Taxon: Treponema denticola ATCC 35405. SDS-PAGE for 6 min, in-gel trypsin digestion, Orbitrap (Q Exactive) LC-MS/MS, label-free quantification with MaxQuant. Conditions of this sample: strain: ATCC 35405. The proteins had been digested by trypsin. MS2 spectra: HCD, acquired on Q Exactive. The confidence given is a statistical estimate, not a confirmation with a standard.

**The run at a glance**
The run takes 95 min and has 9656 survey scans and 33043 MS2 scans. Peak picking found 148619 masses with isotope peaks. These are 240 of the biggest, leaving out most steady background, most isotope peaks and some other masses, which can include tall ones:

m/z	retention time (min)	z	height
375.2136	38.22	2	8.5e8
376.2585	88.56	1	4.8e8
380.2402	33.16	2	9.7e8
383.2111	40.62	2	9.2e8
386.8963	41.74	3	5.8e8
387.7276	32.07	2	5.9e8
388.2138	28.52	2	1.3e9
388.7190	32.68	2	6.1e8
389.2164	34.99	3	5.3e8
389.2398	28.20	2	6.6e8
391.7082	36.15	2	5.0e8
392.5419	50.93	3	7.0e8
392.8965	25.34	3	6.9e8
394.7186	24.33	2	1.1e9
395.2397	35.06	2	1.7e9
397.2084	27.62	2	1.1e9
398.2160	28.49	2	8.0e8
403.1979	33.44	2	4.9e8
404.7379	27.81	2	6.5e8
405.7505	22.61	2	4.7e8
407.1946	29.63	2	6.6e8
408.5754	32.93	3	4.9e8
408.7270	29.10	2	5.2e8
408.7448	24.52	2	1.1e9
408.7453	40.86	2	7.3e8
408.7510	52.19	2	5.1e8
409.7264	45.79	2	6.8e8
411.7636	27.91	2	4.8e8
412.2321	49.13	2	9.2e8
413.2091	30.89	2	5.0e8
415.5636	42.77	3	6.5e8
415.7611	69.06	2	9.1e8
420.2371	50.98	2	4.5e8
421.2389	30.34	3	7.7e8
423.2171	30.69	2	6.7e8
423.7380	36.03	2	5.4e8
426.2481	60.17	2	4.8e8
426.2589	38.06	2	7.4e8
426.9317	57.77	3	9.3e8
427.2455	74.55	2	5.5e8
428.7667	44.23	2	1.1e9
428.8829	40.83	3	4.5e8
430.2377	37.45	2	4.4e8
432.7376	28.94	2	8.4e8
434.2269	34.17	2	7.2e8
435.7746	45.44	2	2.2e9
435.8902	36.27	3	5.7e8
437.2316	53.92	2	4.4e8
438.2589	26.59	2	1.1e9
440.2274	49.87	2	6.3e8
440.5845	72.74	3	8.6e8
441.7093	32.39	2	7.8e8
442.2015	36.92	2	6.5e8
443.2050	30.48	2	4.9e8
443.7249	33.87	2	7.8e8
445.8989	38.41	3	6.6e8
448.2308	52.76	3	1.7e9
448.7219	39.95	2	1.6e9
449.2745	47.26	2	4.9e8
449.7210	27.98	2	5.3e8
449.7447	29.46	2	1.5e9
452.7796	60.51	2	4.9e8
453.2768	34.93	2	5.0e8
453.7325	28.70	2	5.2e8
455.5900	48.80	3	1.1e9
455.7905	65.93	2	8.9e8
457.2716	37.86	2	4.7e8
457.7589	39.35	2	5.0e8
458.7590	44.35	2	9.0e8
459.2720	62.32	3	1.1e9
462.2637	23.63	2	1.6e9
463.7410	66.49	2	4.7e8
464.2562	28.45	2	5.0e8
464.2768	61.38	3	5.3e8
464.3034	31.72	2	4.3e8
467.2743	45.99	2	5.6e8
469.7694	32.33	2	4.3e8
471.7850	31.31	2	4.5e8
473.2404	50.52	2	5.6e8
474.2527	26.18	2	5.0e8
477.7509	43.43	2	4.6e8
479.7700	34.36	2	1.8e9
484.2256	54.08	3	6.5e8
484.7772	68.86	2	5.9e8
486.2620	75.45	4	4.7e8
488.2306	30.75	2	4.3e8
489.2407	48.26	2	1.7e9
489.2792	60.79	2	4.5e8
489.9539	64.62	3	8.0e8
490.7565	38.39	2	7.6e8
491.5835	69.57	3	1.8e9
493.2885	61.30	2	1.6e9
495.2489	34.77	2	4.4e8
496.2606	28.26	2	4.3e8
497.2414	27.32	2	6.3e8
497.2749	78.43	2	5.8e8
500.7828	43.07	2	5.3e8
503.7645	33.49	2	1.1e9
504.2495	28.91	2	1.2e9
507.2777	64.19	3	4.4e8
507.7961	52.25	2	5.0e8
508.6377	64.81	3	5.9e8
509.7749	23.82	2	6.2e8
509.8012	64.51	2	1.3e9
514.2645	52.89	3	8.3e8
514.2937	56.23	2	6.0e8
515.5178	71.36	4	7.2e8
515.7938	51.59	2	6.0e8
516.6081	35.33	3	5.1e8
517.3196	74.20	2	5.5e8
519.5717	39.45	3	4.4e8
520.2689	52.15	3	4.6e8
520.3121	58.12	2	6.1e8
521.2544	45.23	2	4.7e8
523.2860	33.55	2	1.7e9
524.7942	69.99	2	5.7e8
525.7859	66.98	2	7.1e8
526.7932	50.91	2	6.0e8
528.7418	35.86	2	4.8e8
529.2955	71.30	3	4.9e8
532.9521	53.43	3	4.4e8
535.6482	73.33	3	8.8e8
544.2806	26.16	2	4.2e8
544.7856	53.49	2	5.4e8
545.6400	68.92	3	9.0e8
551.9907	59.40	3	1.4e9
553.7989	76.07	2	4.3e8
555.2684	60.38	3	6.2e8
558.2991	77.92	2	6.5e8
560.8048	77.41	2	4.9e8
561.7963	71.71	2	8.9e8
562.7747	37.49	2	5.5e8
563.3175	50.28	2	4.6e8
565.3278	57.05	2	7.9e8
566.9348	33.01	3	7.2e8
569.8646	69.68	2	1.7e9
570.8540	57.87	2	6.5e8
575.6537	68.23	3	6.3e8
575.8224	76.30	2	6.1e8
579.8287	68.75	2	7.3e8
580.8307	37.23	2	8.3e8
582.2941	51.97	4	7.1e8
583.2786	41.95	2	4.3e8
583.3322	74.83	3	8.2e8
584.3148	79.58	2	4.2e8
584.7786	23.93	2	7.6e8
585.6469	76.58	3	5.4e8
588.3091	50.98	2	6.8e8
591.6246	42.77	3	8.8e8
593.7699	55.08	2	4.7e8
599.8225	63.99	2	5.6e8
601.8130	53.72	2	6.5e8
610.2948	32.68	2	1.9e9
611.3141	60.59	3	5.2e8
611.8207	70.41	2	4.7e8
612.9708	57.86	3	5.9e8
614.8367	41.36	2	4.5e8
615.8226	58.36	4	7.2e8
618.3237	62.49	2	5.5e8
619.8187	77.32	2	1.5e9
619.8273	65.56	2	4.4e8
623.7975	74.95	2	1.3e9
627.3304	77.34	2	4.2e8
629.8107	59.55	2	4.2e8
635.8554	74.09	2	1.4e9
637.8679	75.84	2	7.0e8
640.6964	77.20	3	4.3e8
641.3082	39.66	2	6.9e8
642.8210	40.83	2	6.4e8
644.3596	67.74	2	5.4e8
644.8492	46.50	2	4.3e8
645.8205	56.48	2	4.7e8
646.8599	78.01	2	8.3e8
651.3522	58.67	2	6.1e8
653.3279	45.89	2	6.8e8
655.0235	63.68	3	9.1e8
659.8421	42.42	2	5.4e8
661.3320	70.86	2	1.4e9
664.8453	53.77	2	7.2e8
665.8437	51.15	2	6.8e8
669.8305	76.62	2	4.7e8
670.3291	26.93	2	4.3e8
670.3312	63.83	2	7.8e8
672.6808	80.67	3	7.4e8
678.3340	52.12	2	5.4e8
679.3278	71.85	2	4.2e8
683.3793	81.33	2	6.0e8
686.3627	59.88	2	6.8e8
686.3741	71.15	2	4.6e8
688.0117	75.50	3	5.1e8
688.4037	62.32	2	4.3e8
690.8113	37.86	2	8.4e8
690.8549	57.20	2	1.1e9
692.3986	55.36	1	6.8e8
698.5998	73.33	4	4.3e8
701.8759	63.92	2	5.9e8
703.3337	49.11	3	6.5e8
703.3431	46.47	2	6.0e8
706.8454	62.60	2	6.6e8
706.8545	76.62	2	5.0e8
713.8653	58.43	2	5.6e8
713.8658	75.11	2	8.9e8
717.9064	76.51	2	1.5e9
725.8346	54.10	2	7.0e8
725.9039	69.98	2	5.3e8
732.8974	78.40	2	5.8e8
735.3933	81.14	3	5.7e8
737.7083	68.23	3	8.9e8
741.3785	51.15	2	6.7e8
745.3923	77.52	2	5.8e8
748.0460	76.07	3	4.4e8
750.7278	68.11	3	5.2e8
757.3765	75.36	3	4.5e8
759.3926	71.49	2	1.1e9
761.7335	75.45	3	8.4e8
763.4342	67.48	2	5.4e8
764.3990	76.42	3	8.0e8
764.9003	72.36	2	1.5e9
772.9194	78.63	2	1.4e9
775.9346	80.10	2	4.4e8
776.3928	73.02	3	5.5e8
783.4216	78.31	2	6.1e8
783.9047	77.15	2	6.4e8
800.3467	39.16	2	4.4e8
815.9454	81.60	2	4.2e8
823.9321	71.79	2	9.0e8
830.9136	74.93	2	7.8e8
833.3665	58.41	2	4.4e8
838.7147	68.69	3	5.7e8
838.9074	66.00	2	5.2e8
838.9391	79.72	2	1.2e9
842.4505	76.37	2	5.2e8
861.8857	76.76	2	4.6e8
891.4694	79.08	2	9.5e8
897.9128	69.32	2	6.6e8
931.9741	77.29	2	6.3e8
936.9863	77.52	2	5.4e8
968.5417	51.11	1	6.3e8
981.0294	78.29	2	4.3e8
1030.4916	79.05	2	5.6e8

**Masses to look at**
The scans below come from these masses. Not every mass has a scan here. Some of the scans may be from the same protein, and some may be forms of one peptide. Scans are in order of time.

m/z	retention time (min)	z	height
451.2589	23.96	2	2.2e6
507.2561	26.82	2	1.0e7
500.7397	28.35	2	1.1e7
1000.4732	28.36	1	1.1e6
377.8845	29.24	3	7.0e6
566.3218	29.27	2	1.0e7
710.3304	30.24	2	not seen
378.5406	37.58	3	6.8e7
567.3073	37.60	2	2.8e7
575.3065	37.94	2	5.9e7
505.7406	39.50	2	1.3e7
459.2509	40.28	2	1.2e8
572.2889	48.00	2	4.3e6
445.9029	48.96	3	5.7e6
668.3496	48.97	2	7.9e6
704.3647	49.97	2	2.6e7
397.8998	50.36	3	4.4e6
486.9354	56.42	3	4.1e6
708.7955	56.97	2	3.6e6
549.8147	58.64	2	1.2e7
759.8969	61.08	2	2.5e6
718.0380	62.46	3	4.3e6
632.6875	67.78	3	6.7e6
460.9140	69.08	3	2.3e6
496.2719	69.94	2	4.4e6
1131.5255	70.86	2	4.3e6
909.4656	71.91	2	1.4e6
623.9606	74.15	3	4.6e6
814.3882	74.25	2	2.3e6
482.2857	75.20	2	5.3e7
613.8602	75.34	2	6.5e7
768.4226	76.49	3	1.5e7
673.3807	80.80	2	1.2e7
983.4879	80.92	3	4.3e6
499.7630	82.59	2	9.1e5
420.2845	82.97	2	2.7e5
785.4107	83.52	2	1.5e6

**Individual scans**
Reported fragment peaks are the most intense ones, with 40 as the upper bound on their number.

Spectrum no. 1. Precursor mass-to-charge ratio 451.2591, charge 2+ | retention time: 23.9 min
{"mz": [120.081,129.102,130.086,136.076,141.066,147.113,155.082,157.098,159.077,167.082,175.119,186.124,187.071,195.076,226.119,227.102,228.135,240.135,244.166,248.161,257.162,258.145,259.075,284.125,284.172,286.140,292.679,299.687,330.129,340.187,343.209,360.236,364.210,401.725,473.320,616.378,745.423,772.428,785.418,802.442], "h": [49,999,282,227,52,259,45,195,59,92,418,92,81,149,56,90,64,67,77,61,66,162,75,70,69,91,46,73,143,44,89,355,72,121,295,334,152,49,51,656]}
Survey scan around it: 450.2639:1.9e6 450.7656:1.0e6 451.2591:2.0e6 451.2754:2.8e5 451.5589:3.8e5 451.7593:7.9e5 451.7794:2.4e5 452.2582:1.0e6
Proposed sequence: VGEE[+14.0157]IGKR
Confidence in the match: very likely
From: Large ribosomal subunit protein uL18 (rplR, Q73PL6)
Marked peaks:
* 129.102 = a2
* 157.098 = b2
* 159.077 = internal-GE-CO
* 175.119 = y1
* 186.124 = internal-GK
* 187.071 = internal-GE
* 258.145 = a3
* 286.140 = b3
* 299.687 = y5-H2O++
* 330.129 = internal-GEE[+14.0157]
* 343.209 = y3-NH3
* 360.236 = y3
* 401.725 = y7++
* 473.320 = y4
* 616.378 = y5
* 745.423 = y6
* 785.418 = y7-NH3
* 802.442 = y7

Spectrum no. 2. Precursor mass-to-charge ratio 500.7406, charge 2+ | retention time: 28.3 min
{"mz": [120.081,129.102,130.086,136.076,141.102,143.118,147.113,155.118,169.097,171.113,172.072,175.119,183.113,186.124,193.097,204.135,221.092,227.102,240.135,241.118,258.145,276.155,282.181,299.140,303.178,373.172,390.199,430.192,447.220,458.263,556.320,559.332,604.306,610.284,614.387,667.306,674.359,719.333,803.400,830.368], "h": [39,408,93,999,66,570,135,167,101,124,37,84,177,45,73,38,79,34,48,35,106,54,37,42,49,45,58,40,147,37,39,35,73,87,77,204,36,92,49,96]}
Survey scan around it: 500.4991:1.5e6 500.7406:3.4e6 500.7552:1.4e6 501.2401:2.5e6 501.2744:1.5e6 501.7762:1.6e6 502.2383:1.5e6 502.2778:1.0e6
Proposed sequence: AVYGYGNEK
Confidence in the match: near certain
From: Lipoprotein (TDE_2457, Q73JQ2)
Marked peaks:
* 129.102 = y1-H2O
* 130.086 = y1-NH3
* 136.076 = imm. Y
* 143.118 = a2
* 147.113 = y1
* 171.113 = b2
* 172.072 = internal-GN
* 193.097 = internal-YG-CO
* 221.092 = internal-YG
* 258.145 = y2-H2O
* 276.155 = y2
* 373.172 = y3-NH3
* 390.199 = y3
* 430.192 = y4-NH3
* 447.220 = y4
* 610.284 = y5
* 667.306 = y6
* 830.368 = y7

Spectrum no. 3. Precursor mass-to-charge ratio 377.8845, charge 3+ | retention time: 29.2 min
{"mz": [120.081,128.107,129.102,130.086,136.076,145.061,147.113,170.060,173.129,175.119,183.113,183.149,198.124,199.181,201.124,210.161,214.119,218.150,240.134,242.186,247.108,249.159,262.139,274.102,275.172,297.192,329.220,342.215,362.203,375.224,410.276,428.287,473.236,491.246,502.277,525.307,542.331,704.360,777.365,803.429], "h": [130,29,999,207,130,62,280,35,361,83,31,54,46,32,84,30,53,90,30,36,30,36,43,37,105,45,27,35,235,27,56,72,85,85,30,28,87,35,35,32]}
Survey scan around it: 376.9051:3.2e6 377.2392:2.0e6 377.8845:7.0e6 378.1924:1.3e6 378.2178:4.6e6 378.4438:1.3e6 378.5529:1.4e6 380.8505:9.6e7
Proposed sequence: SLKVNVESGAK
Confidence in the match: near certain
From: Large ribosomal subunit protein uL18 (rplR, Q73PL6)
Marked peaks:
* 129.102 = y1-H2O
* 130.086 = y1-NH3
* 145.061 = internal-SG
* 147.113 = y1
* 173.129 = a2
* 183.113 = b2-H2O
* 201.124 = b2
* 214.119 = internal-VN
* 218.150 = y2
* 242.186 = internal-LK
* 274.102 = internal-ESG
* 275.172 = y3
* 329.220 = b3
* 342.215 = internal-KVN
* 362.203 = y4
* 410.276 = b4-H2O
* 428.287 = b4
* 473.236 = y5-H2O
* 491.246 = y5
* 525.307 = b5-NH3
* 542.331 = b5
* 704.360 = y7
* 803.429 = y8

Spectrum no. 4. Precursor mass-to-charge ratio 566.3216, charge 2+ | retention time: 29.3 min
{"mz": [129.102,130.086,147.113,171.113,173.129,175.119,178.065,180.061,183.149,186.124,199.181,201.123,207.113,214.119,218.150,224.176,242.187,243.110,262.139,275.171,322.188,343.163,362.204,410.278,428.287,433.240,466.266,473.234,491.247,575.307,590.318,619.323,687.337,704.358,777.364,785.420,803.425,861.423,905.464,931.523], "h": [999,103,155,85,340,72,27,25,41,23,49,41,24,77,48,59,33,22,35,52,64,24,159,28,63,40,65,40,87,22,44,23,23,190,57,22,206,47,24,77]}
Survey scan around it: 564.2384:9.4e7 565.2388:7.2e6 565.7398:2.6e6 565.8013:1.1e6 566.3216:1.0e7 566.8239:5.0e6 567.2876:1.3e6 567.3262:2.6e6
Same neutral mass as scan 3, at another charge and at about the same time. The peaks in common include scan 3's b4, y1, y2, y3, y4, y5, y7 and y8.
Proposed sequence: SLKVNVESGAK
Confidence in the match: near certain
From: Large ribosomal subunit protein uL18 (rplR, Q73PL6)
Marked peaks:
* 129.102 = y1-H2O
* 130.086 = y1-NH3
* 147.113 = y1
* 173.129 = a2
* 186.124 = internal-VN-CO
* 201.123 = b2
* 214.119 = internal-VN
* 218.150 = y2
* 242.187 = internal-LK
* 275.171 = y3
* 343.163 = internal-NVE
* 362.204 = y4
* 410.278 = b4-H2O
* 428.287 = b4
* 466.266 = y9++
* 473.234 = y5-H2O
* 491.247 = y5
* 590.318 = y6
* 687.337 = y7-NH3
* 704.358 = y7
* 785.420 = y8-H2O
* 803.425 = y8
* 931.523 = y9

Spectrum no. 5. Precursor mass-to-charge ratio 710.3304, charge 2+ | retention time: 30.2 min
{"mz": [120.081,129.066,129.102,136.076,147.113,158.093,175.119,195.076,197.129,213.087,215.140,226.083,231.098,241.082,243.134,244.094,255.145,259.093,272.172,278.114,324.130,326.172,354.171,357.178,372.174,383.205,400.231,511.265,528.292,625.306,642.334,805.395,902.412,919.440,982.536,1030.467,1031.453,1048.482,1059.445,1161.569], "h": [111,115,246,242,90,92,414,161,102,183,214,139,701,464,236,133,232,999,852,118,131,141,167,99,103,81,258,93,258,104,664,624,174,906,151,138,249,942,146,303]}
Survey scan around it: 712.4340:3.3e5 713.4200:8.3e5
Proposed sequence: EEIENYNQQPR
Confidence in the match: near certain
From: Uncharacterized protein (TDE_0510, Q73QD3)
Marked peaks:
* 136.076 = imm. Y
* 158.093 = y1-NH3
* 175.119 = y1
* 215.140 = internal-EI-CO
* 226.083 = internal-EN-H2O
* 231.098 = a2
* 241.082 = b2-H2O
* 243.134 = internal-EI
* 244.094 = internal-EN
* 255.145 = y2-NH3
* 259.093 = b2
* 272.172 = y2
* 278.114 = internal-NY
* 357.178 = internal-IEN
* 372.174 = b3
* 383.205 = y3-NH3
* 400.231 = y3
* 511.265 = y4-NH3
* 528.292 = y4
* 625.306 = y5-NH3
* 642.334 = y5
* 805.395 = y6
* 902.412 = y7-NH3
* 919.440 = y7
* 1030.467 = y8-H2O
* 1031.453 = y8-NH3
* 1048.482 = y8
* 1161.569 = y9

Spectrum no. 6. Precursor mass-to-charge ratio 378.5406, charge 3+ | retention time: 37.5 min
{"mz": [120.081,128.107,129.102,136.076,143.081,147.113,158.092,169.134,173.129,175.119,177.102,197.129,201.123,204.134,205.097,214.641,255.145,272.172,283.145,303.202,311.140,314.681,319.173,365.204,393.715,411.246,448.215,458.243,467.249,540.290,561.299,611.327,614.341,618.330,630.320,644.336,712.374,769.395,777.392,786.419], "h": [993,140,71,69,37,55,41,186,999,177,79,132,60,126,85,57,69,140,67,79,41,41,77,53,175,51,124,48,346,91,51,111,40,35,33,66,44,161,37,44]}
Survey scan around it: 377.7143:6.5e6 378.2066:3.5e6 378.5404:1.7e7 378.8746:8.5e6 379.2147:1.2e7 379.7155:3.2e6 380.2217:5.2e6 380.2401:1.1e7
Proposed sequence: SIFGTAERPR
Confidence in the match: near certain
From: Large ribosomal subunit protein uL18 (rplR, Q73PL6)
Marked peaks:
* 120.081 = imm. F
* 158.092 = y1-NH3
* 173.129 = a2
* 175.119 = y1
* 177.102 = internal-FG-CO
* 201.123 = b2
* 205.097 = internal-FG
* 214.641 = y3++
* 255.145 = y2-NH3
* 272.172 = y2
* 314.681 = y5++
* 365.204 = y6++
* 393.715 = y7++
* 411.246 = y3-NH3
* 458.243 = y8-H2O++
* 467.249 = y8++
* 540.290 = y4-NH3
* 611.327 = y5-NH3
* 712.374 = y6-NH3
* 769.395 = y7-NH3
* 786.419 = y7

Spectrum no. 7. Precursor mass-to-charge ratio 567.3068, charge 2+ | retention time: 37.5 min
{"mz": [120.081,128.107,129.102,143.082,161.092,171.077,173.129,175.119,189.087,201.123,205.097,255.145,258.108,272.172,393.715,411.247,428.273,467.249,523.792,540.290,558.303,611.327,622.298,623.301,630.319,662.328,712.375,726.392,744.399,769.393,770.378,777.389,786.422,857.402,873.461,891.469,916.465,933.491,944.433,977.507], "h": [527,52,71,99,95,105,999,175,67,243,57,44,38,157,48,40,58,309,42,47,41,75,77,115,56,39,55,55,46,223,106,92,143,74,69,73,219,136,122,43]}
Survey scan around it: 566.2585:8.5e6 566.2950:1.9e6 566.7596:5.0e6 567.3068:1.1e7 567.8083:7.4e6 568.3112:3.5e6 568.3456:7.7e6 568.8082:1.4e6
The same neutral mass as scan 6, at another charge and at about the same time. The peaks in common include scan 6's b2, y1, y2, y7, y7++ and y8++.
Proposed sequence: SIFGTAERPR
Confidence in the match: near certain
From: Large ribosomal subunit protein uL18 (rplR, Q73PL6)
Marked peaks:
* 120.081 = imm. F
* 173.129 = a2
* 175.119 = y1
* 201.123 = b2
* 205.097 = internal-FG
* 255.145 = y2-NH3
* 272.172 = y2
* 393.715 = y7++
* 411.247 = y3-NH3
* 428.273 = y3
* 467.249 = y8++
* 523.792 = y9++
* 540.290 = y4-NH3
* 558.303 = parent-H2O++
* 611.327 = y5-NH3
* 712.375 = y6-NH3
* 769.393 = y7-NH3
* 786.422 = y7
* 916.465 = y8-NH3
* 933.491 = y8

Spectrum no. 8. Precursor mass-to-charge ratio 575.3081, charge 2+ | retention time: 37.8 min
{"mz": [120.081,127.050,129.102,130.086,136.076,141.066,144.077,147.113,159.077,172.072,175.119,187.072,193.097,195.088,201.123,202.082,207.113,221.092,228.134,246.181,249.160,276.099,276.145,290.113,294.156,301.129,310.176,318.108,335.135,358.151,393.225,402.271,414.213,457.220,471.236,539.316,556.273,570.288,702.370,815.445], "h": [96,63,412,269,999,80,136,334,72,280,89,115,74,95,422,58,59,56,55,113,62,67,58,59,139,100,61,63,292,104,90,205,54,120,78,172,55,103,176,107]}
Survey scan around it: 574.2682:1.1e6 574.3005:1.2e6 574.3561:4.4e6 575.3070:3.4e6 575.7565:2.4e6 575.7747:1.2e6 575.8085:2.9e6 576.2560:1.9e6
Proposed sequence: NGYLYHGVVK
Confidence in the match: near certain
From: Large ribosomal subunit protein uL18 (rplR, Q73PL6)
Marked peaks:
* 129.102 = y1-H2O
* 130.086 = y1-NH3
* 136.076 = imm. Y
* 144.077 = a2
* 147.113 = y1
* 172.072 = b2
* 193.097 = internal-GY-CO
* 195.088 = internal-HG
* 221.092 = internal-GY
* 246.181 = y2
* 294.156 = internal-HGV
* 301.129 = internal-YH
* 318.108 = b3-NH3
* 335.135 = b3
* 358.151 = internal-YHG
* 393.225 = internal-HGVV
* 402.271 = y4
* 414.213 = internal-LYH
* 457.220 = internal-YHGV
* 471.236 = internal-LYHG

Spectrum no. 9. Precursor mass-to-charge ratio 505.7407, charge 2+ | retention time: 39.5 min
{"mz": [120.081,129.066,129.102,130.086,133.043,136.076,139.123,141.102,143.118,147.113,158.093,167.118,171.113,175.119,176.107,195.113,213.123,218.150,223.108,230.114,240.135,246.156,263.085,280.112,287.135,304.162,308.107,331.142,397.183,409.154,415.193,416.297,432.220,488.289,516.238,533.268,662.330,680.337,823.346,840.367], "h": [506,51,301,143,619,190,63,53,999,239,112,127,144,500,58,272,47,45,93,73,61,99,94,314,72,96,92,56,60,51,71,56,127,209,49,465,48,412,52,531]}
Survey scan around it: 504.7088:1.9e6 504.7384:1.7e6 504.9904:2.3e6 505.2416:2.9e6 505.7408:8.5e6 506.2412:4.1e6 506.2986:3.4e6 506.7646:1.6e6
Proposed sequence: GIC[+57.0215]FTQER
Confidence in the match: near certain
From: Lipoprotein (TDE_2457, Q73JQ2)
Marked peaks:
* 120.081 = imm. F
* 133.043 = imm. C(cam)
* 143.118 = a2
* 158.093 = y1-NH3
* 171.113 = b2
* 175.119 = y1
* 230.114 = internal-TQ
* 280.112 = internal-C[+57.0215]F-CO
* 287.135 = y2-NH3
* 304.162 = y2
* 308.107 = internal-C[+57.0215]F
* 331.142 = b3
* 409.154 = internal-C[+57.0215]FT
* 415.193 = y3-NH3
* 432.220 = y3
* 516.238 = y4-NH3
* 533.268 = y4
* 662.330 = y5-H2O
* 680.337 = y5
* 823.346 = y6-NH3
* 840.367 = y6

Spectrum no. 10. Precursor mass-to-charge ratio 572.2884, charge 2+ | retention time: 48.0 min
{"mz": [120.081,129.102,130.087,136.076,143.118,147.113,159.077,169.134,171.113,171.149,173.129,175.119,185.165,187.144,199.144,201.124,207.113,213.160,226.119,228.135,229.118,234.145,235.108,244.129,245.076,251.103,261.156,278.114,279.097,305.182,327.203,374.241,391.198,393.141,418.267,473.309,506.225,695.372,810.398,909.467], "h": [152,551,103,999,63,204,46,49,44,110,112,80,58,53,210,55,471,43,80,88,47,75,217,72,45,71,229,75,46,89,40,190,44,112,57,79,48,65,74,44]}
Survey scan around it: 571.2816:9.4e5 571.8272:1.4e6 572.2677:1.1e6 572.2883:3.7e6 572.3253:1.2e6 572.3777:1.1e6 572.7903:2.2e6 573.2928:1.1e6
Proposed sequence: YAVDYNLASK
Confidence in the match: near certain
From: FeoA family protein (TDE_2065, Q73L01)
Marked peaks:
* 129.102 = y1-H2O
* 130.087 = y1-NH3
* 136.076 = imm. Y
* 143.118 = internal-AV-CO
* 147.113 = y1
* 159.077 = internal-AS
* 171.113 = internal-AV
* 207.113 = a2
* 228.135 = internal-NL
* 234.145 = y2
* 235.108 = b2
* 251.103 = internal-DY-CO
* 278.114 = internal-YN
* 279.097 = internal-DY
* 305.182 = y3
* 391.198 = internal-YNL
* 393.141 = internal-DYN
* 418.267 = y4
* 506.225 = internal-DYNL
* 695.372 = y6
* 810.398 = y7
* 909.467 = y8

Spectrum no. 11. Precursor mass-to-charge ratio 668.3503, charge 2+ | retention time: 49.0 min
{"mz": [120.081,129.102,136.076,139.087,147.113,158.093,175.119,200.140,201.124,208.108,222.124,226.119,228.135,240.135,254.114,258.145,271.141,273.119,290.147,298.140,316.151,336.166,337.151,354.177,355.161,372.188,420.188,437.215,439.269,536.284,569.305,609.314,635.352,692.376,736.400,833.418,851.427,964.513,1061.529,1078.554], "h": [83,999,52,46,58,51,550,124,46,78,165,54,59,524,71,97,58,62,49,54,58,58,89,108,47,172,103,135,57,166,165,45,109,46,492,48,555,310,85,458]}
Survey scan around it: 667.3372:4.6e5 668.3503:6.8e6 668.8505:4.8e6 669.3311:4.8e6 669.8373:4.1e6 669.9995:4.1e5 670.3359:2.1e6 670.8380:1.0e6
Proposed sequence: EKNIDTVVFDR
Confidence in the match: near certain
From: Large ribosomal subunit protein uL18 (rplR, Q73PL6)
Marked peaks:
* 120.081 = imm. F
* 158.093 = y1-NH3
* 175.119 = y1
* 200.140 = internal-NI-CO
* 201.124 = internal-TV
* 228.135 = internal-NI
* 240.135 = b2-H2O
* 258.145 = b2
* 273.119 = y2-NH3
* 290.147 = y2
* 298.140 = internal-DTV-H2O
* 316.151 = internal-DTV
* 354.177 = b3-H2O
* 355.161 = b3-NH3
* 372.188 = b3
* 420.188 = y3-NH3
* 437.215 = y3
* 536.284 = y4
* 635.352 = y5
* 736.400 = y6
* 833.418 = y7-H2O
* 851.427 = y7
* 964.513 = y8
* 1061.529 = y9-NH3
* 1078.554 = y9

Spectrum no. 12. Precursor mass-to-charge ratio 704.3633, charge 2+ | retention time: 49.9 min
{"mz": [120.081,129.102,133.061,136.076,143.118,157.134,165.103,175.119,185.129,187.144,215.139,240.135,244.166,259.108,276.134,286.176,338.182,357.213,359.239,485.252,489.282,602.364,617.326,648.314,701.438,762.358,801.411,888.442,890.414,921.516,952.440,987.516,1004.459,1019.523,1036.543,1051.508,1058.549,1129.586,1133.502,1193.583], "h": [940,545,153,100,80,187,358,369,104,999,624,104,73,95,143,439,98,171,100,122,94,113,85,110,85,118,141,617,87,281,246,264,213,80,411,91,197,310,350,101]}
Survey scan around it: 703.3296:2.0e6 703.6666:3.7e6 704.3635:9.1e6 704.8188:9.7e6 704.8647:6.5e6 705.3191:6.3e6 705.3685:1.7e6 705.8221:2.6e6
Proposed sequence: TLAAVSTM[+15.9949]EEALR
Confidence in the match: near certain
From: Large ribosomal subunit protein uL18 (rplR, Q73PL6)
Marked peaks:
* 175.119 = y1
* 187.144 = a2
* 215.139 = b2
* 286.176 = b3
* 357.213 = b4
* 359.239 = y3
* 617.326 = y5
* 801.411 = y7-CH4SO
* 888.442 = y8-CH4SO
* 952.440 = y8
* 987.516 = y9-CH4SO
* 1051.508 = y9
* 1058.549 = y10-CH4SO
* 1129.586 = y11-CH4SO
* 1193.583 = y11
Probable second peptide in the scan: FQENQNYFYR (2+, m/z 704.82): b2 276.134, y2 338.182, y3 485.252, y4 648.314, y5 762.358, y6 890.414, y7 1004.459, y8 1133.502

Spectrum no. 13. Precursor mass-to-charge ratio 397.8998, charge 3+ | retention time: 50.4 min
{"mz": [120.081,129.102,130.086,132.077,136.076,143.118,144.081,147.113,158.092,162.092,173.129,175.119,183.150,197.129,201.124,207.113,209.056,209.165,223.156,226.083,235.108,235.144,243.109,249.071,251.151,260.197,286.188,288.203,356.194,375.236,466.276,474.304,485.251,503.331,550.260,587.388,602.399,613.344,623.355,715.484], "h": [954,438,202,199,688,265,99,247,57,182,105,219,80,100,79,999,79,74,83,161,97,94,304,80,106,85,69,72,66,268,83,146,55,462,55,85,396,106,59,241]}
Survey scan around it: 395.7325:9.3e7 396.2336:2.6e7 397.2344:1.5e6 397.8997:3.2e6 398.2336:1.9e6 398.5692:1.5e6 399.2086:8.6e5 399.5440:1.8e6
Proposed sequence: SFNQLVSLRK
Confidence in the match: near certain
From: Glycosyl hydrolase, family 57 (TDE_1395, Q73MW1)
Marked peaks:
* 120.081 = imm. F
* 129.102 = y1-H2O
* 130.086 = y1-NH3
* 147.113 = y1
* 173.129 = internal-SL-CO
* 201.124 = internal-SL
* 207.113 = a2
* 235.108 = b2
* 243.109 = internal-NQ
* 286.188 = y2-NH3
* 356.194 = internal-NQL
* 503.331 = y4
* 602.399 = y5
* 715.484 = y6

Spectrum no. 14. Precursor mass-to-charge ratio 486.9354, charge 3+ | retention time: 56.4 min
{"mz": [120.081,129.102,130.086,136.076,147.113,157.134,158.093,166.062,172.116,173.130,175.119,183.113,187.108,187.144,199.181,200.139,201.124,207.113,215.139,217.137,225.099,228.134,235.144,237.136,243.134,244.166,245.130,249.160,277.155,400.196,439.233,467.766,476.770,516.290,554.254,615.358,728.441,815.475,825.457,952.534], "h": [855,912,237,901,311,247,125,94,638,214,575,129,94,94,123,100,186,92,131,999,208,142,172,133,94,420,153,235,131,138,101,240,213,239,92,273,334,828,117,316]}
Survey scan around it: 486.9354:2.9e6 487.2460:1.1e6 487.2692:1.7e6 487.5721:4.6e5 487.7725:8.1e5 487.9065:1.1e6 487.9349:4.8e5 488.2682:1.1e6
Proposed sequence: MIYVHSLVNQVR
Confidence in the match: near certain
From: Glycosyl hydrolase, family 57 (TDE_1395, Q73MW1)
Marked peaks:
* 136.076 = imm. Y
* 158.093 = y1-NH3
* 173.130 = internal-SL-CO
* 175.119 = y1
* 183.113 = internal-SL-H2O
* 200.139 = internal-QV-CO
* 201.124 = internal-SL
* 217.137 = a2
* 225.099 = internal-HS
* 228.134 = internal-QV
* 237.136 = internal-VH
* 245.130 = b2
* 249.160 = internal-IY-CO
* 277.155 = internal-IY
* 400.196 = internal-YVH
* 467.766 = y8-H2O++
* 476.770 = y8++
* 516.290 = y4
* 615.358 = y5
* 728.441 = y6
* 815.475 = y7
* 952.534 = y8

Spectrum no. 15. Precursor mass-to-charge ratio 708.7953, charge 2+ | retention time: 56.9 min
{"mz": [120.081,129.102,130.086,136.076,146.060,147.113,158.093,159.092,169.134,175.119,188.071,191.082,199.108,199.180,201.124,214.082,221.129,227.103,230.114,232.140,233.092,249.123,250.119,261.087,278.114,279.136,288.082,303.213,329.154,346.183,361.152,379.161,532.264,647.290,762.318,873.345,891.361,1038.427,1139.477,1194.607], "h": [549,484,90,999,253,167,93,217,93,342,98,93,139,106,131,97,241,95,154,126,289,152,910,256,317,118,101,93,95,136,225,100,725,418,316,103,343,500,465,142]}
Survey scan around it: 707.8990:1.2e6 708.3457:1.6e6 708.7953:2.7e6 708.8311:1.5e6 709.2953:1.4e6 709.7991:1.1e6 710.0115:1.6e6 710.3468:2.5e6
Proposed sequence: NYTFEDDWNGR
Confidence in the match: near certain
From: Uncharacterized protein (TDE_0517, Q73QC6)
Marked peaks:
* 120.081 = imm. F
* 136.076 = imm. Y
* 158.093 = y1-NH3
* 159.092 = imm. W
* 175.119 = y1
* 221.129 = internal-TF-CO
* 232.140 = y2
* 249.123 = internal-TF
* 250.119 = a2
* 261.087 = b2-NH3
* 278.114 = b2
* 329.154 = y3-NH3
* 346.183 = y3
* 361.152 = b3-H2O
* 379.161 = b3
* 532.264 = y4
* 647.290 = y5
* 762.318 = y6
* 873.345 = y7-H2O
* 891.361 = y7
* 1038.427 = y8
* 1139.477 = y9

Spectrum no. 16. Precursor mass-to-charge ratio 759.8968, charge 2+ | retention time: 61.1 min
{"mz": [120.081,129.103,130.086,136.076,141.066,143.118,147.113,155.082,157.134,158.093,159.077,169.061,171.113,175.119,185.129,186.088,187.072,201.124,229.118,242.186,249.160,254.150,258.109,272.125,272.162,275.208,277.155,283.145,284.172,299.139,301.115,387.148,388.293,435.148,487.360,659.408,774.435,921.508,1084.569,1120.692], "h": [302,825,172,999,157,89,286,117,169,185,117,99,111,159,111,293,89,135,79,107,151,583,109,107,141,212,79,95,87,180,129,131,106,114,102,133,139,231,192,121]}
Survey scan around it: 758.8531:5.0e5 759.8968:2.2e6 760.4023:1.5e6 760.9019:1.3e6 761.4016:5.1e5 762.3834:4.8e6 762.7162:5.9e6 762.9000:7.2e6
Proposed sequence: GTLYYFDGDVIKK
Confidence in the match: near certain
From: Immunity protein 26 (TDE_0809, Q73PJ0)
Marked peaks:
* 120.081 = imm. F
* 129.103 = y1-H2O
* 130.086 = y1-NH3
* 136.076 = imm. Y
* 141.066 = b2-H2O
* 147.113 = y1
* 159.077 = b2
* 242.186 = internal-IK
* 249.160 = internal-LY-CO
* 254.150 = b3-H2O
* 272.125 = internal-GDV
* 272.162 = b3
* 275.208 = y2
* 277.155 = internal-LY
* 387.148 = internal-DGDV
* 388.293 = y3
* 435.148 = internal-FDGD
* 487.360 = y4
* 659.408 = y6
* 774.435 = y7
* 921.508 = y8
* 1084.569 = y9

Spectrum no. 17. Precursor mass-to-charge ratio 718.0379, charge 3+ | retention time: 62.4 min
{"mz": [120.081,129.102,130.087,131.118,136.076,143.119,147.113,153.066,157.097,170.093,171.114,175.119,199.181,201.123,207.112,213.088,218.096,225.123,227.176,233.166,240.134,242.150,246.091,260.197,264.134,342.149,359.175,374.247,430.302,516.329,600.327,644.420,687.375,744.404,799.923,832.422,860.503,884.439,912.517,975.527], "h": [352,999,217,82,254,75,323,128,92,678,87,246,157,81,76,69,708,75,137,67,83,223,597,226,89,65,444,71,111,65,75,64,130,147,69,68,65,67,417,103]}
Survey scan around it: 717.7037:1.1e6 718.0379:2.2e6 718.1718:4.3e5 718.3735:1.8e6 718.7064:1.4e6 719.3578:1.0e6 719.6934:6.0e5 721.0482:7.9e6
Proposed sequence: unknown

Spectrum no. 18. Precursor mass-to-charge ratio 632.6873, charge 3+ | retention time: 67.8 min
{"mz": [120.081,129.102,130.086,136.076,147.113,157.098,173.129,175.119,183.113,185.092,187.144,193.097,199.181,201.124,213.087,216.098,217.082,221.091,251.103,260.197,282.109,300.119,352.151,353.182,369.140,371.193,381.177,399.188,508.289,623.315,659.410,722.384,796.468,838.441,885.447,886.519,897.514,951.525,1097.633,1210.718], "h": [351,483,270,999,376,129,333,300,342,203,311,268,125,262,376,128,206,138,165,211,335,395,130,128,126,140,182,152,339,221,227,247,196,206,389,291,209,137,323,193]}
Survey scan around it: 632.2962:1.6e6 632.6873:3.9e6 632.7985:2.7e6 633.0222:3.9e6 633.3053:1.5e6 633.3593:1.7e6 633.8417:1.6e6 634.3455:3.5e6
Proposed sequence: ISSPDSVISLTHTGQIIK
Confidence in the match: near certain
From: Glycosyl hydrolase, family 57 (TDE_1395, Q73MW1)
Marked peaks:
* 129.102 = y1-H2O
* 130.086 = y1-NH3
* 147.113 = y1
* 173.129 = a2
* 183.113 = b2-H2O
* 187.144 = y3++
* 201.124 = b2
* 260.197 = y2
* 282.109 = internal-SPD-H2O
* 300.119 = internal-SPD
* 399.188 = internal-PDSV
* 659.410 = y6
* 796.468 = y7
* 897.514 = y8
* 1097.633 = y10
* 1210.718 = y11

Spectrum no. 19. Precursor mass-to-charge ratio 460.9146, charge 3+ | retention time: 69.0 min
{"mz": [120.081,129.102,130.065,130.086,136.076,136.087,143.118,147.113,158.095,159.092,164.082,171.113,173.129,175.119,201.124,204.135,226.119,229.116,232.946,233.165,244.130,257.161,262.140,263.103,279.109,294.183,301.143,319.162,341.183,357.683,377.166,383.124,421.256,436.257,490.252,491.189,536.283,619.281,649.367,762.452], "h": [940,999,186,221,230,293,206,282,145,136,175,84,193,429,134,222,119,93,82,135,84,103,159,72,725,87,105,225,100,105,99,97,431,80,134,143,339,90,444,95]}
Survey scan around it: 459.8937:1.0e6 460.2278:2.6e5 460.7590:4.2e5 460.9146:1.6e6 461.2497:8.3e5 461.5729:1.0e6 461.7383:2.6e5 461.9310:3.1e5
Proposed sequence: no peptide assigned

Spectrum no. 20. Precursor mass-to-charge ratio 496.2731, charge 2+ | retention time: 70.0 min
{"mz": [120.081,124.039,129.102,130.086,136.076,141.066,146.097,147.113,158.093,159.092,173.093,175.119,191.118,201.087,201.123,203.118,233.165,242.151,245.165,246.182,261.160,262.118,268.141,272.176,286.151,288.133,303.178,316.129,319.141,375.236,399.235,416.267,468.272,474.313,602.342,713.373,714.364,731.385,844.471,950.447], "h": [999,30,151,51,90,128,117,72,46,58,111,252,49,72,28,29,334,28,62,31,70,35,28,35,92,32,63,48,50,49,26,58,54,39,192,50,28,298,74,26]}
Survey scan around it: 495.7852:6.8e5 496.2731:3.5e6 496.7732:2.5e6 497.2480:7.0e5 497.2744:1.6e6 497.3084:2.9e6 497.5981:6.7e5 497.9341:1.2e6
Proposed sequence: FLEWIQR
Confidence in the match: near certain
From: Glycosyl hydrolase, family 57 (TDE_1395, Q73MW1)
Marked peaks:
* 120.081 = imm. F
* 158.093 = y1-NH3
* 159.092 = imm. W
* 175.119 = y1
* 233.165 = a2
* 242.151 = internal-IQ
* 261.160 = b2
* 286.151 = y2-NH3
* 288.133 = internal-EW-CO
* 303.178 = y2
* 316.129 = internal-EW
* 399.235 = y3-NH3
* 416.267 = y3
* 602.342 = y4
* 713.373 = y5-H2O
* 714.364 = y5-NH3
* 731.385 = y5
* 844.471 = y6

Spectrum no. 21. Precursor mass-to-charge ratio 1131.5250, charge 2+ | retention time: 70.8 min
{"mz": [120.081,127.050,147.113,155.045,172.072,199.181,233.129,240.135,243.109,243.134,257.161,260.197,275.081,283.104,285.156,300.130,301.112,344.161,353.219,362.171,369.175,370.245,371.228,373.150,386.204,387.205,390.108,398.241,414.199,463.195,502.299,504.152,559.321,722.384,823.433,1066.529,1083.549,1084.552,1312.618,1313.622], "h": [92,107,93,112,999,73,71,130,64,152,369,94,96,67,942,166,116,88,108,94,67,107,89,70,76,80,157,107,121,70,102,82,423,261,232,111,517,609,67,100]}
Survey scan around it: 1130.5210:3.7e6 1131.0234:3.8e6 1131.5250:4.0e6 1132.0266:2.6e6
Proposed sequence: none found
Part of the spectrum fits: GNIIEFNC[+57.0215]GGDPYTYGNQIK (2+, m/z 1130.52): y1 147.113, b2 172.072, y2 260.197, b3 285.156, b4 398.241, y4 502.299, y5 559.321, y6 722.384, y7 823.433, y9 1083.549, y12 1312.618

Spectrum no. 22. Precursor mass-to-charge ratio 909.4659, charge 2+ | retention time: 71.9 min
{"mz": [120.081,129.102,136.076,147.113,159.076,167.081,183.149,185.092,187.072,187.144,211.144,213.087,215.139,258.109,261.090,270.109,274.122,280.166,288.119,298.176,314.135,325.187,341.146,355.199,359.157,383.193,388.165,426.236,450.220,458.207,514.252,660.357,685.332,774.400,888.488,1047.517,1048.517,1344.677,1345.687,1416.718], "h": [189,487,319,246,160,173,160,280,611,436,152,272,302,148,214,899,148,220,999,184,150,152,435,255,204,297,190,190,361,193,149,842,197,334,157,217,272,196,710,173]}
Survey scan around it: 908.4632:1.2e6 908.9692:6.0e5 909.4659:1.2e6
Proposed sequence: GETIAPSIC[+57.0215]INPISTDK picked at isotope +2
Confidence in the match: near certain
From: Uncharacterized protein (TDE_0517, Q73QC6)
Marked peaks:
* 129.102 = y1-H2O
* 147.113 = y1
* 159.076 = a2
* 167.081 = internal-PS-H2O
* 183.149 = internal-PI-CO
* 185.092 = internal-PS
* 187.072 = b2
* 187.144 = internal-TI-CO
* 211.144 = internal-PI
* 215.139 = internal-TI
* 270.109 = b3-H2O
* 274.122 = internal-IC[+57.0215]
* 280.166 = internal-PSI-H2O
* 288.119 = b3
* 298.176 = internal-PSI
* 325.187 = internal-INP
* 383.193 = b4-H2O
* 388.165 = internal-C[+57.0215]IN
* 450.220 = y4
* 458.207 = internal-PSIC[+57.0215]
* 514.252 = internal-PISTD
* 660.357 = y6
* 685.332 = internal-PSIC[+57.0215]IN
* 774.400 = y7
* 1047.517 = y9
* 1048.517 = y9 13C
* 1344.677 = y12
* 1345.687 = y12 13C

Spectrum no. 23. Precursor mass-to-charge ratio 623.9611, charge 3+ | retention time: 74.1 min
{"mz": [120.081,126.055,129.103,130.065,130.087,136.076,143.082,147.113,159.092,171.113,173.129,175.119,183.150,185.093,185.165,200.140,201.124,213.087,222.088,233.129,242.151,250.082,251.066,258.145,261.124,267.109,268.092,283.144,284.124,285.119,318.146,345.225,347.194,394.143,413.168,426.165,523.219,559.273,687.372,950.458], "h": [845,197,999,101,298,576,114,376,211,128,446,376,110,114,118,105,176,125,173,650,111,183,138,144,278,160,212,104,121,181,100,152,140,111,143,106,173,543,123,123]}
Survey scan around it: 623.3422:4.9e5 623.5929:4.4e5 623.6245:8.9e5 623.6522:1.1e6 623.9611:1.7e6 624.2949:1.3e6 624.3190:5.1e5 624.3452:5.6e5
Proposed sequence: not identified

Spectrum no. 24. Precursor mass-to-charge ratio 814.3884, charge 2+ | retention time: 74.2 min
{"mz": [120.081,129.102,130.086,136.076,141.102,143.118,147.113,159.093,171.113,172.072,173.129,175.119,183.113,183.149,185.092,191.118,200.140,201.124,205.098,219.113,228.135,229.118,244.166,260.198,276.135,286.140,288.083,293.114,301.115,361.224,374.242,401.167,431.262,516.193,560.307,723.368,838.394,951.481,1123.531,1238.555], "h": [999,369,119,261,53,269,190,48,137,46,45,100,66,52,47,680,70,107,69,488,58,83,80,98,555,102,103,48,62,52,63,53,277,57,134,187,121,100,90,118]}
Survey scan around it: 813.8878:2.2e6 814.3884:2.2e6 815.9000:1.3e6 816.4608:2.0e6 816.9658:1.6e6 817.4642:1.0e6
Proposed sequence: AFGLDGDLDYEGNLK picked at isotope +1
Confidence in the match: near certain
From: Immunity protein 26 (TDE_0809, Q73PJ0)
Marked peaks:
* 120.081 = imm. F
* 129.102 = y1-H2O
* 130.086 = y1-NH3
* 136.076 = imm. Y
* 143.118 = internal-GL-CO
* 147.113 = y1
* 171.113 = internal-GL
* 172.072 = internal-GN
* 191.118 = a2
* 200.140 = internal-NL-CO
* 201.124 = internal-LD-CO
* 205.098 = internal-FG
* 219.113 = b2
* 228.135 = internal-NL
* 229.118 = internal-LD
* 260.198 = y2
* 276.135 = b3
* 286.140 = internal-GLD
* 288.083 = internal-DGD
* 293.114 = internal-YE
* 301.115 = internal-EGN
* 374.242 = y3
* 401.167 = internal-LDGD
* 431.262 = y4
* 560.307 = y5
* 723.368 = y6
* 838.394 = y7
* 951.481 = y8
* 1123.531 = y10
* 1238.555 = y11

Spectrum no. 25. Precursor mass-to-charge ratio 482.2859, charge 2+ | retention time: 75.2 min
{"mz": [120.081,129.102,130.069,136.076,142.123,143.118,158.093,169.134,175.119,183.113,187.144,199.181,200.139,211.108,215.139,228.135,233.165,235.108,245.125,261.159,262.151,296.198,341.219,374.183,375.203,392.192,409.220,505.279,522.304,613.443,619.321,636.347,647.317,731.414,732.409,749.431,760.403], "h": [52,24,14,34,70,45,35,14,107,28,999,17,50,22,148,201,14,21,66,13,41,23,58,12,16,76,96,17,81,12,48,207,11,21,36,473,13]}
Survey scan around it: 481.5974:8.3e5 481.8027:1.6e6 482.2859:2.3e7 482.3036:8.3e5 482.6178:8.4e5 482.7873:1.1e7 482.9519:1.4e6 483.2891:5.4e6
Proposed sequence: TILNIFSR
Confidence in the match: near certain
From: Membrane protein, putative (TDE_0586, Q73Q58)
Marked peaks:
* 120.081 = imm. F
* 158.093 = y1-NH3
* 175.119 = y1
* 187.144 = a2
* 200.139 = internal-LN-CO
* 215.139 = b2
* 228.135 = internal-LN
* 233.165 = internal-IF-CO
* 235.108 = internal-FS
* 245.125 = y2-NH3
* 261.159 = internal-IF
* 262.151 = y2
* 341.219 = internal-ILN
* 375.203 = internal-NIF
* 392.192 = y3-NH3
* 409.220 = y3
* 505.279 = y4-NH3
* 522.304 = y4
* 619.321 = y5-NH3
* 636.347 = y5
* 731.414 = y6-H2O
* 732.409 = y6-NH3
* 749.431 = y6

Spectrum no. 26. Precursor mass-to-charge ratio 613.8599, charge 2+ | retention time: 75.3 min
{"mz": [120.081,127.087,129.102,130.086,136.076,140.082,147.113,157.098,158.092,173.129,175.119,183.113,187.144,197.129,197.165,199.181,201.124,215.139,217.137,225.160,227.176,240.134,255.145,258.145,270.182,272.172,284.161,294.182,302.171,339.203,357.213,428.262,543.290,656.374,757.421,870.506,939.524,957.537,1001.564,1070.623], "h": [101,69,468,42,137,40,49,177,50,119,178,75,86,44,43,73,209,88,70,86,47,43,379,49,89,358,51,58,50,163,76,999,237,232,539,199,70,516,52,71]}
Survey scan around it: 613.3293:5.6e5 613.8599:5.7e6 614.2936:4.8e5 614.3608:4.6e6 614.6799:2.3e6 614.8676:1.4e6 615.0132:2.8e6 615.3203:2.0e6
Proposed sequence: unknown

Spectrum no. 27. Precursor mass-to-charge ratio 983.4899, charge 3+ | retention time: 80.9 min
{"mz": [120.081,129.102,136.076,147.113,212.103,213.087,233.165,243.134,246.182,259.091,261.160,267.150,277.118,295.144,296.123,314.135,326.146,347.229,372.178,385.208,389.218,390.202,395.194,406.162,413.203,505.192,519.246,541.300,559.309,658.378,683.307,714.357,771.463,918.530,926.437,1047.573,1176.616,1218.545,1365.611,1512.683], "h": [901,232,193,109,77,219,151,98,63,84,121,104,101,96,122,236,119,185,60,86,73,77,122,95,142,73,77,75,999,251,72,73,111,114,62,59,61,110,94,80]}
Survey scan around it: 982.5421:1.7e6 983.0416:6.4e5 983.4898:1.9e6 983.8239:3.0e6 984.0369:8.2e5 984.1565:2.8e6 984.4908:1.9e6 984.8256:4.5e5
Proposed sequence: KPYPNNPDYEFFFLEEFIVPDTVK
Confidence in the match: near certain
From: Lipoprotein (TDE_2457, Q73JQ2)
Marked peaks:
* 120.081 = imm. F
* 129.102 = y1-H2O
* 136.076 = imm. Y
* 147.113 = y1
* 212.103 = internal-PN
* 213.087 = internal-PD
* 233.165 = internal-FL-CO
* 243.134 = internal-LE
* 246.182 = y2
* 259.091 = internal-EE
* 261.160 = internal-FL
* 267.150 = internal-FF-CO
* 277.118 = internal-EF
* 295.144 = internal-FF
* 296.123 = internal-PDT-H2O
* 314.135 = internal-PDT
* 326.146 = internal-PNN
* 347.229 = y3
* 372.178 = internal-LEE
* 389.218 = b3
* 390.202 = internal-FLE
* 406.162 = internal-EEF
* 413.203 = internal-VPDT
* 505.192 = internal-PDYE
* 519.246 = internal-FLEE
* 541.300 = y5-H2O
* 559.309 = y5
* 658.378 = y6
* 683.307 = b11++
* 714.357 = b6
* 771.463 = y7
* 918.530 = y8
* 926.437 = b8
* 1047.573 = y9
* 1176.616 = y10
* 1218.545 = b10
* 1365.611 = b11
* 1512.683 = b12

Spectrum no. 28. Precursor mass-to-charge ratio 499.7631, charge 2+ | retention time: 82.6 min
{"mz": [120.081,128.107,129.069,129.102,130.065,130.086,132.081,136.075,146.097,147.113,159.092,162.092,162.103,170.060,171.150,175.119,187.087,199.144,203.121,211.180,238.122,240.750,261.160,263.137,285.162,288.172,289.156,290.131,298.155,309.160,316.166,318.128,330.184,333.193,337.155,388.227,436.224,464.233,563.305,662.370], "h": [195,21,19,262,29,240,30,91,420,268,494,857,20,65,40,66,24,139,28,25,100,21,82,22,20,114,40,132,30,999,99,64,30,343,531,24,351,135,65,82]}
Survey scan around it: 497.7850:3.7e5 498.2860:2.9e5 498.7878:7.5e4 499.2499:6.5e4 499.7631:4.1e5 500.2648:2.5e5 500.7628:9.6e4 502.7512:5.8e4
Proposed sequence: unknown

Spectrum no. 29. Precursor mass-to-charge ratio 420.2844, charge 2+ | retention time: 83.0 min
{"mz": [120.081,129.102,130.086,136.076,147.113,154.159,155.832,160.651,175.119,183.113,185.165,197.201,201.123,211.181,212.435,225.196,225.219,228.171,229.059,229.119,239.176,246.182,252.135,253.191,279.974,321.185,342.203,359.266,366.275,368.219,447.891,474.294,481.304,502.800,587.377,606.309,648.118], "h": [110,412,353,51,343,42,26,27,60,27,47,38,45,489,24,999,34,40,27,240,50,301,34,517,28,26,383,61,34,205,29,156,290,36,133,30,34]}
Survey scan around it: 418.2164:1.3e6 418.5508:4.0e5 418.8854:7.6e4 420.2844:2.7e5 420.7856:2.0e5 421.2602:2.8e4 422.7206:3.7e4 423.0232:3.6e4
Proposed sequence: [+26.0157]-ILIDIVK
Confidence in the match: very likely
From: Immunity protein 26 (TDE_0809, Q73PJ0)
Marked peaks:
* 129.102 = y1-H2O
* 130.086 = y1-NH3
* 147.113 = y1
* 201.123 = internal-ID-CO
* 225.196 = a2
* 228.171 = y2-H2O
* 229.119 = internal-ID
* 246.182 = y2
* 253.191 = b2
* 342.203 = internal-LID
* 359.266 = y3
* 366.275 = b3
* 474.294 = y4
* 481.304 = b4
* 587.377 = y5

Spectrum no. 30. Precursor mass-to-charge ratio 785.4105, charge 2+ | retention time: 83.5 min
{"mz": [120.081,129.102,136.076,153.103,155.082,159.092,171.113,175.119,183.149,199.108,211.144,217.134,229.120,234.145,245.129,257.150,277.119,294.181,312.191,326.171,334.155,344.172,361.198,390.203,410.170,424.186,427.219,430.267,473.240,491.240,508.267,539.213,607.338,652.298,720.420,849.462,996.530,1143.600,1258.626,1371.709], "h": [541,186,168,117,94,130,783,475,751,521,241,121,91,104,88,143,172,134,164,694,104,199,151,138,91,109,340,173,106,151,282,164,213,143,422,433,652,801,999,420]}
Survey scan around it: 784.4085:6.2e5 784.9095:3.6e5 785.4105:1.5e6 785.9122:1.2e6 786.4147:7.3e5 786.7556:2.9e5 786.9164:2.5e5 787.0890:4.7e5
Proposed sequence: TPIDFFELVFWR
Confidence in the match: near certain
From: Divergent PAP2 family protein (TDE_1388, Q73MW8)
Marked peaks:
* 120.081 = imm. F
* 159.092 = imm. W
* 171.113 = a2
* 175.119 = y1
* 183.149 = internal-PI-CO
* 199.108 = b2
* 211.144 = internal-PI
* 229.120 = internal-ID
* 277.119 = internal-FE
* 294.181 = b3-H2O
* 312.191 = b3
* 326.171 = internal-PID
* 334.155 = internal-FW
* 344.172 = y2-NH3
* 361.198 = y2
* 390.203 = internal-FEL
* 410.170 = internal-DFF
* 424.186 = internal-FFE
* 427.219 = b4
* 473.240 = internal-PIDF
* 491.240 = y3-NH3
* 508.267 = y3
* 539.213 = internal-DFFE
* 607.338 = y4
* 720.420 = y5
* 849.462 = y6
* 996.530 = y7
* 1143.600 = y8
* 1258.626 = y9
* 1371.709 = y10

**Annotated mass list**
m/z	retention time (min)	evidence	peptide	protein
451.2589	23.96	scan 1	VGEE[+14.0157]IGKR	rplR
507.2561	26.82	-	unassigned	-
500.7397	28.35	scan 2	AVYGYGNEK	Lipoprotein (Q73JQ2)
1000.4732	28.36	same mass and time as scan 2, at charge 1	AVYGYGNEK	Lipoprotein (Q73JQ2)
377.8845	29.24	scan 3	SLKVNVESGAK	rplR
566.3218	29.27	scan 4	SLKVNVESGAK	rplR
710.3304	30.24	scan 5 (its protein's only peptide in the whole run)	EEIENYNQQPR	Uncharacterized protein (Q73QD3) (rests on one peptide)
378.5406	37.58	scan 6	SIFGTAERPR	rplR
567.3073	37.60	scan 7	SIFGTAERPR	rplR
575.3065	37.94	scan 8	NGYLYHGVVK	rplR
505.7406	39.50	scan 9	GIC[+57.0215]FTQER	Lipoprotein (Q73JQ2)
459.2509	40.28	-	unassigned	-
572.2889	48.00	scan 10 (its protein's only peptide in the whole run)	YAVDYNLASK	FeoA family protein (Q73L01) (rests on one peptide)
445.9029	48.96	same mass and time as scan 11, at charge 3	EKNIDTVVFDR	rplR
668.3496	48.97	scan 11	EKNIDTVVFDR	rplR
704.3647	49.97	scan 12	TLAAVSTM[+15.9949]EEALR	rplR
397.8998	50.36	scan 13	SFNQLVSLRK	Glycosyl hydrolase, family 57 (Q73MW1)
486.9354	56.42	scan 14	MIYVHSLVNQVR	Glycosyl hydrolase, family 57 (Q73MW1)
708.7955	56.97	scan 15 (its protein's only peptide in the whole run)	NYTFEDDWNGR	Uncharacterized protein (Q73QC6) (rests on one peptide)
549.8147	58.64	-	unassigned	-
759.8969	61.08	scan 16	GTLYYFDGDVIKK	Immunity protein 26 (Q73PJ0)
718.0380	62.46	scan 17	unassigned	-
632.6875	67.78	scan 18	ISSPDSVISLTHTGQIIK	Glycosyl hydrolase, family 57 (Q73MW1)
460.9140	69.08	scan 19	unassigned	-
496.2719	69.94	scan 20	FLEWIQR	Glycosyl hydrolase, family 57 (Q73MW1)
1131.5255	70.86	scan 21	unassigned	-
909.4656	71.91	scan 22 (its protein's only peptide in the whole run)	GETIAPSIC[+57.0215]INPISTDK picked at isotope +2	Uncharacterized protein (Q73QC6) (rests on one peptide)
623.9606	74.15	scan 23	unassigned	-
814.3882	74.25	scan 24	AFGLDGDLDYEGNLK picked at isotope +1	Immunity protein 26 (Q73PJ0)
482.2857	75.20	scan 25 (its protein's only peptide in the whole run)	TILNIFSR	Membrane protein, putative (Q73Q58) (rests on one peptide)
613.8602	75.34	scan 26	unassigned	-
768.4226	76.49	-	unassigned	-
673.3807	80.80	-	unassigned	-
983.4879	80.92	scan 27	KPYPNNPDYEFFFLEEFIVPDTVK	Lipoprotein (Q73JQ2)
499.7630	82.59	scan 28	unassigned	-
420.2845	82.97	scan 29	[+26.0157]-ILIDIVK	Immunity protein 26 (Q73PJ0)
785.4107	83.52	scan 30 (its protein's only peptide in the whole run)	TPIDFFELVFWR	Divergent PAP2 family protein (Q73MW8) (rests on one peptide)

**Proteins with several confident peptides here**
- Scans 1, 3, 4, 6, 7, 8, 11 and 12: 6 peptides of Large ribosomal subunit protein uL18 (rplR, Q73PL6). These scans cover residues 22-31, 53-84 and 87-107 of its 120 residues.
- Scans 2, 9 and 27: 3 peptides of Lipoprotein (TDE_2457, Q73JQ2). These scans cover residues 98-105, 155-163 and 169-192 of its 290 residues.
- Scans 13, 14, 18 and 20: 4 peptides of Glycosyl hydrolase, family 57 (TDE_1395, Q73MW1). These scans cover residues 57-63, 238-255, 297-308 and 476-485 of its 627 residues.
- Scans 15 and 22: 2 peptides of Uncharacterized protein (TDE_0517, Q73QC6). These scans cover residues 7-17 and 45-61 of its 152 residues.
- Scans 16, 24 and 29: 3 peptides of Immunity protein 26 (TDE_0809, Q73PJ0). These scans cover residues 31-43, 183-189 and 362-376 of its 381 residues.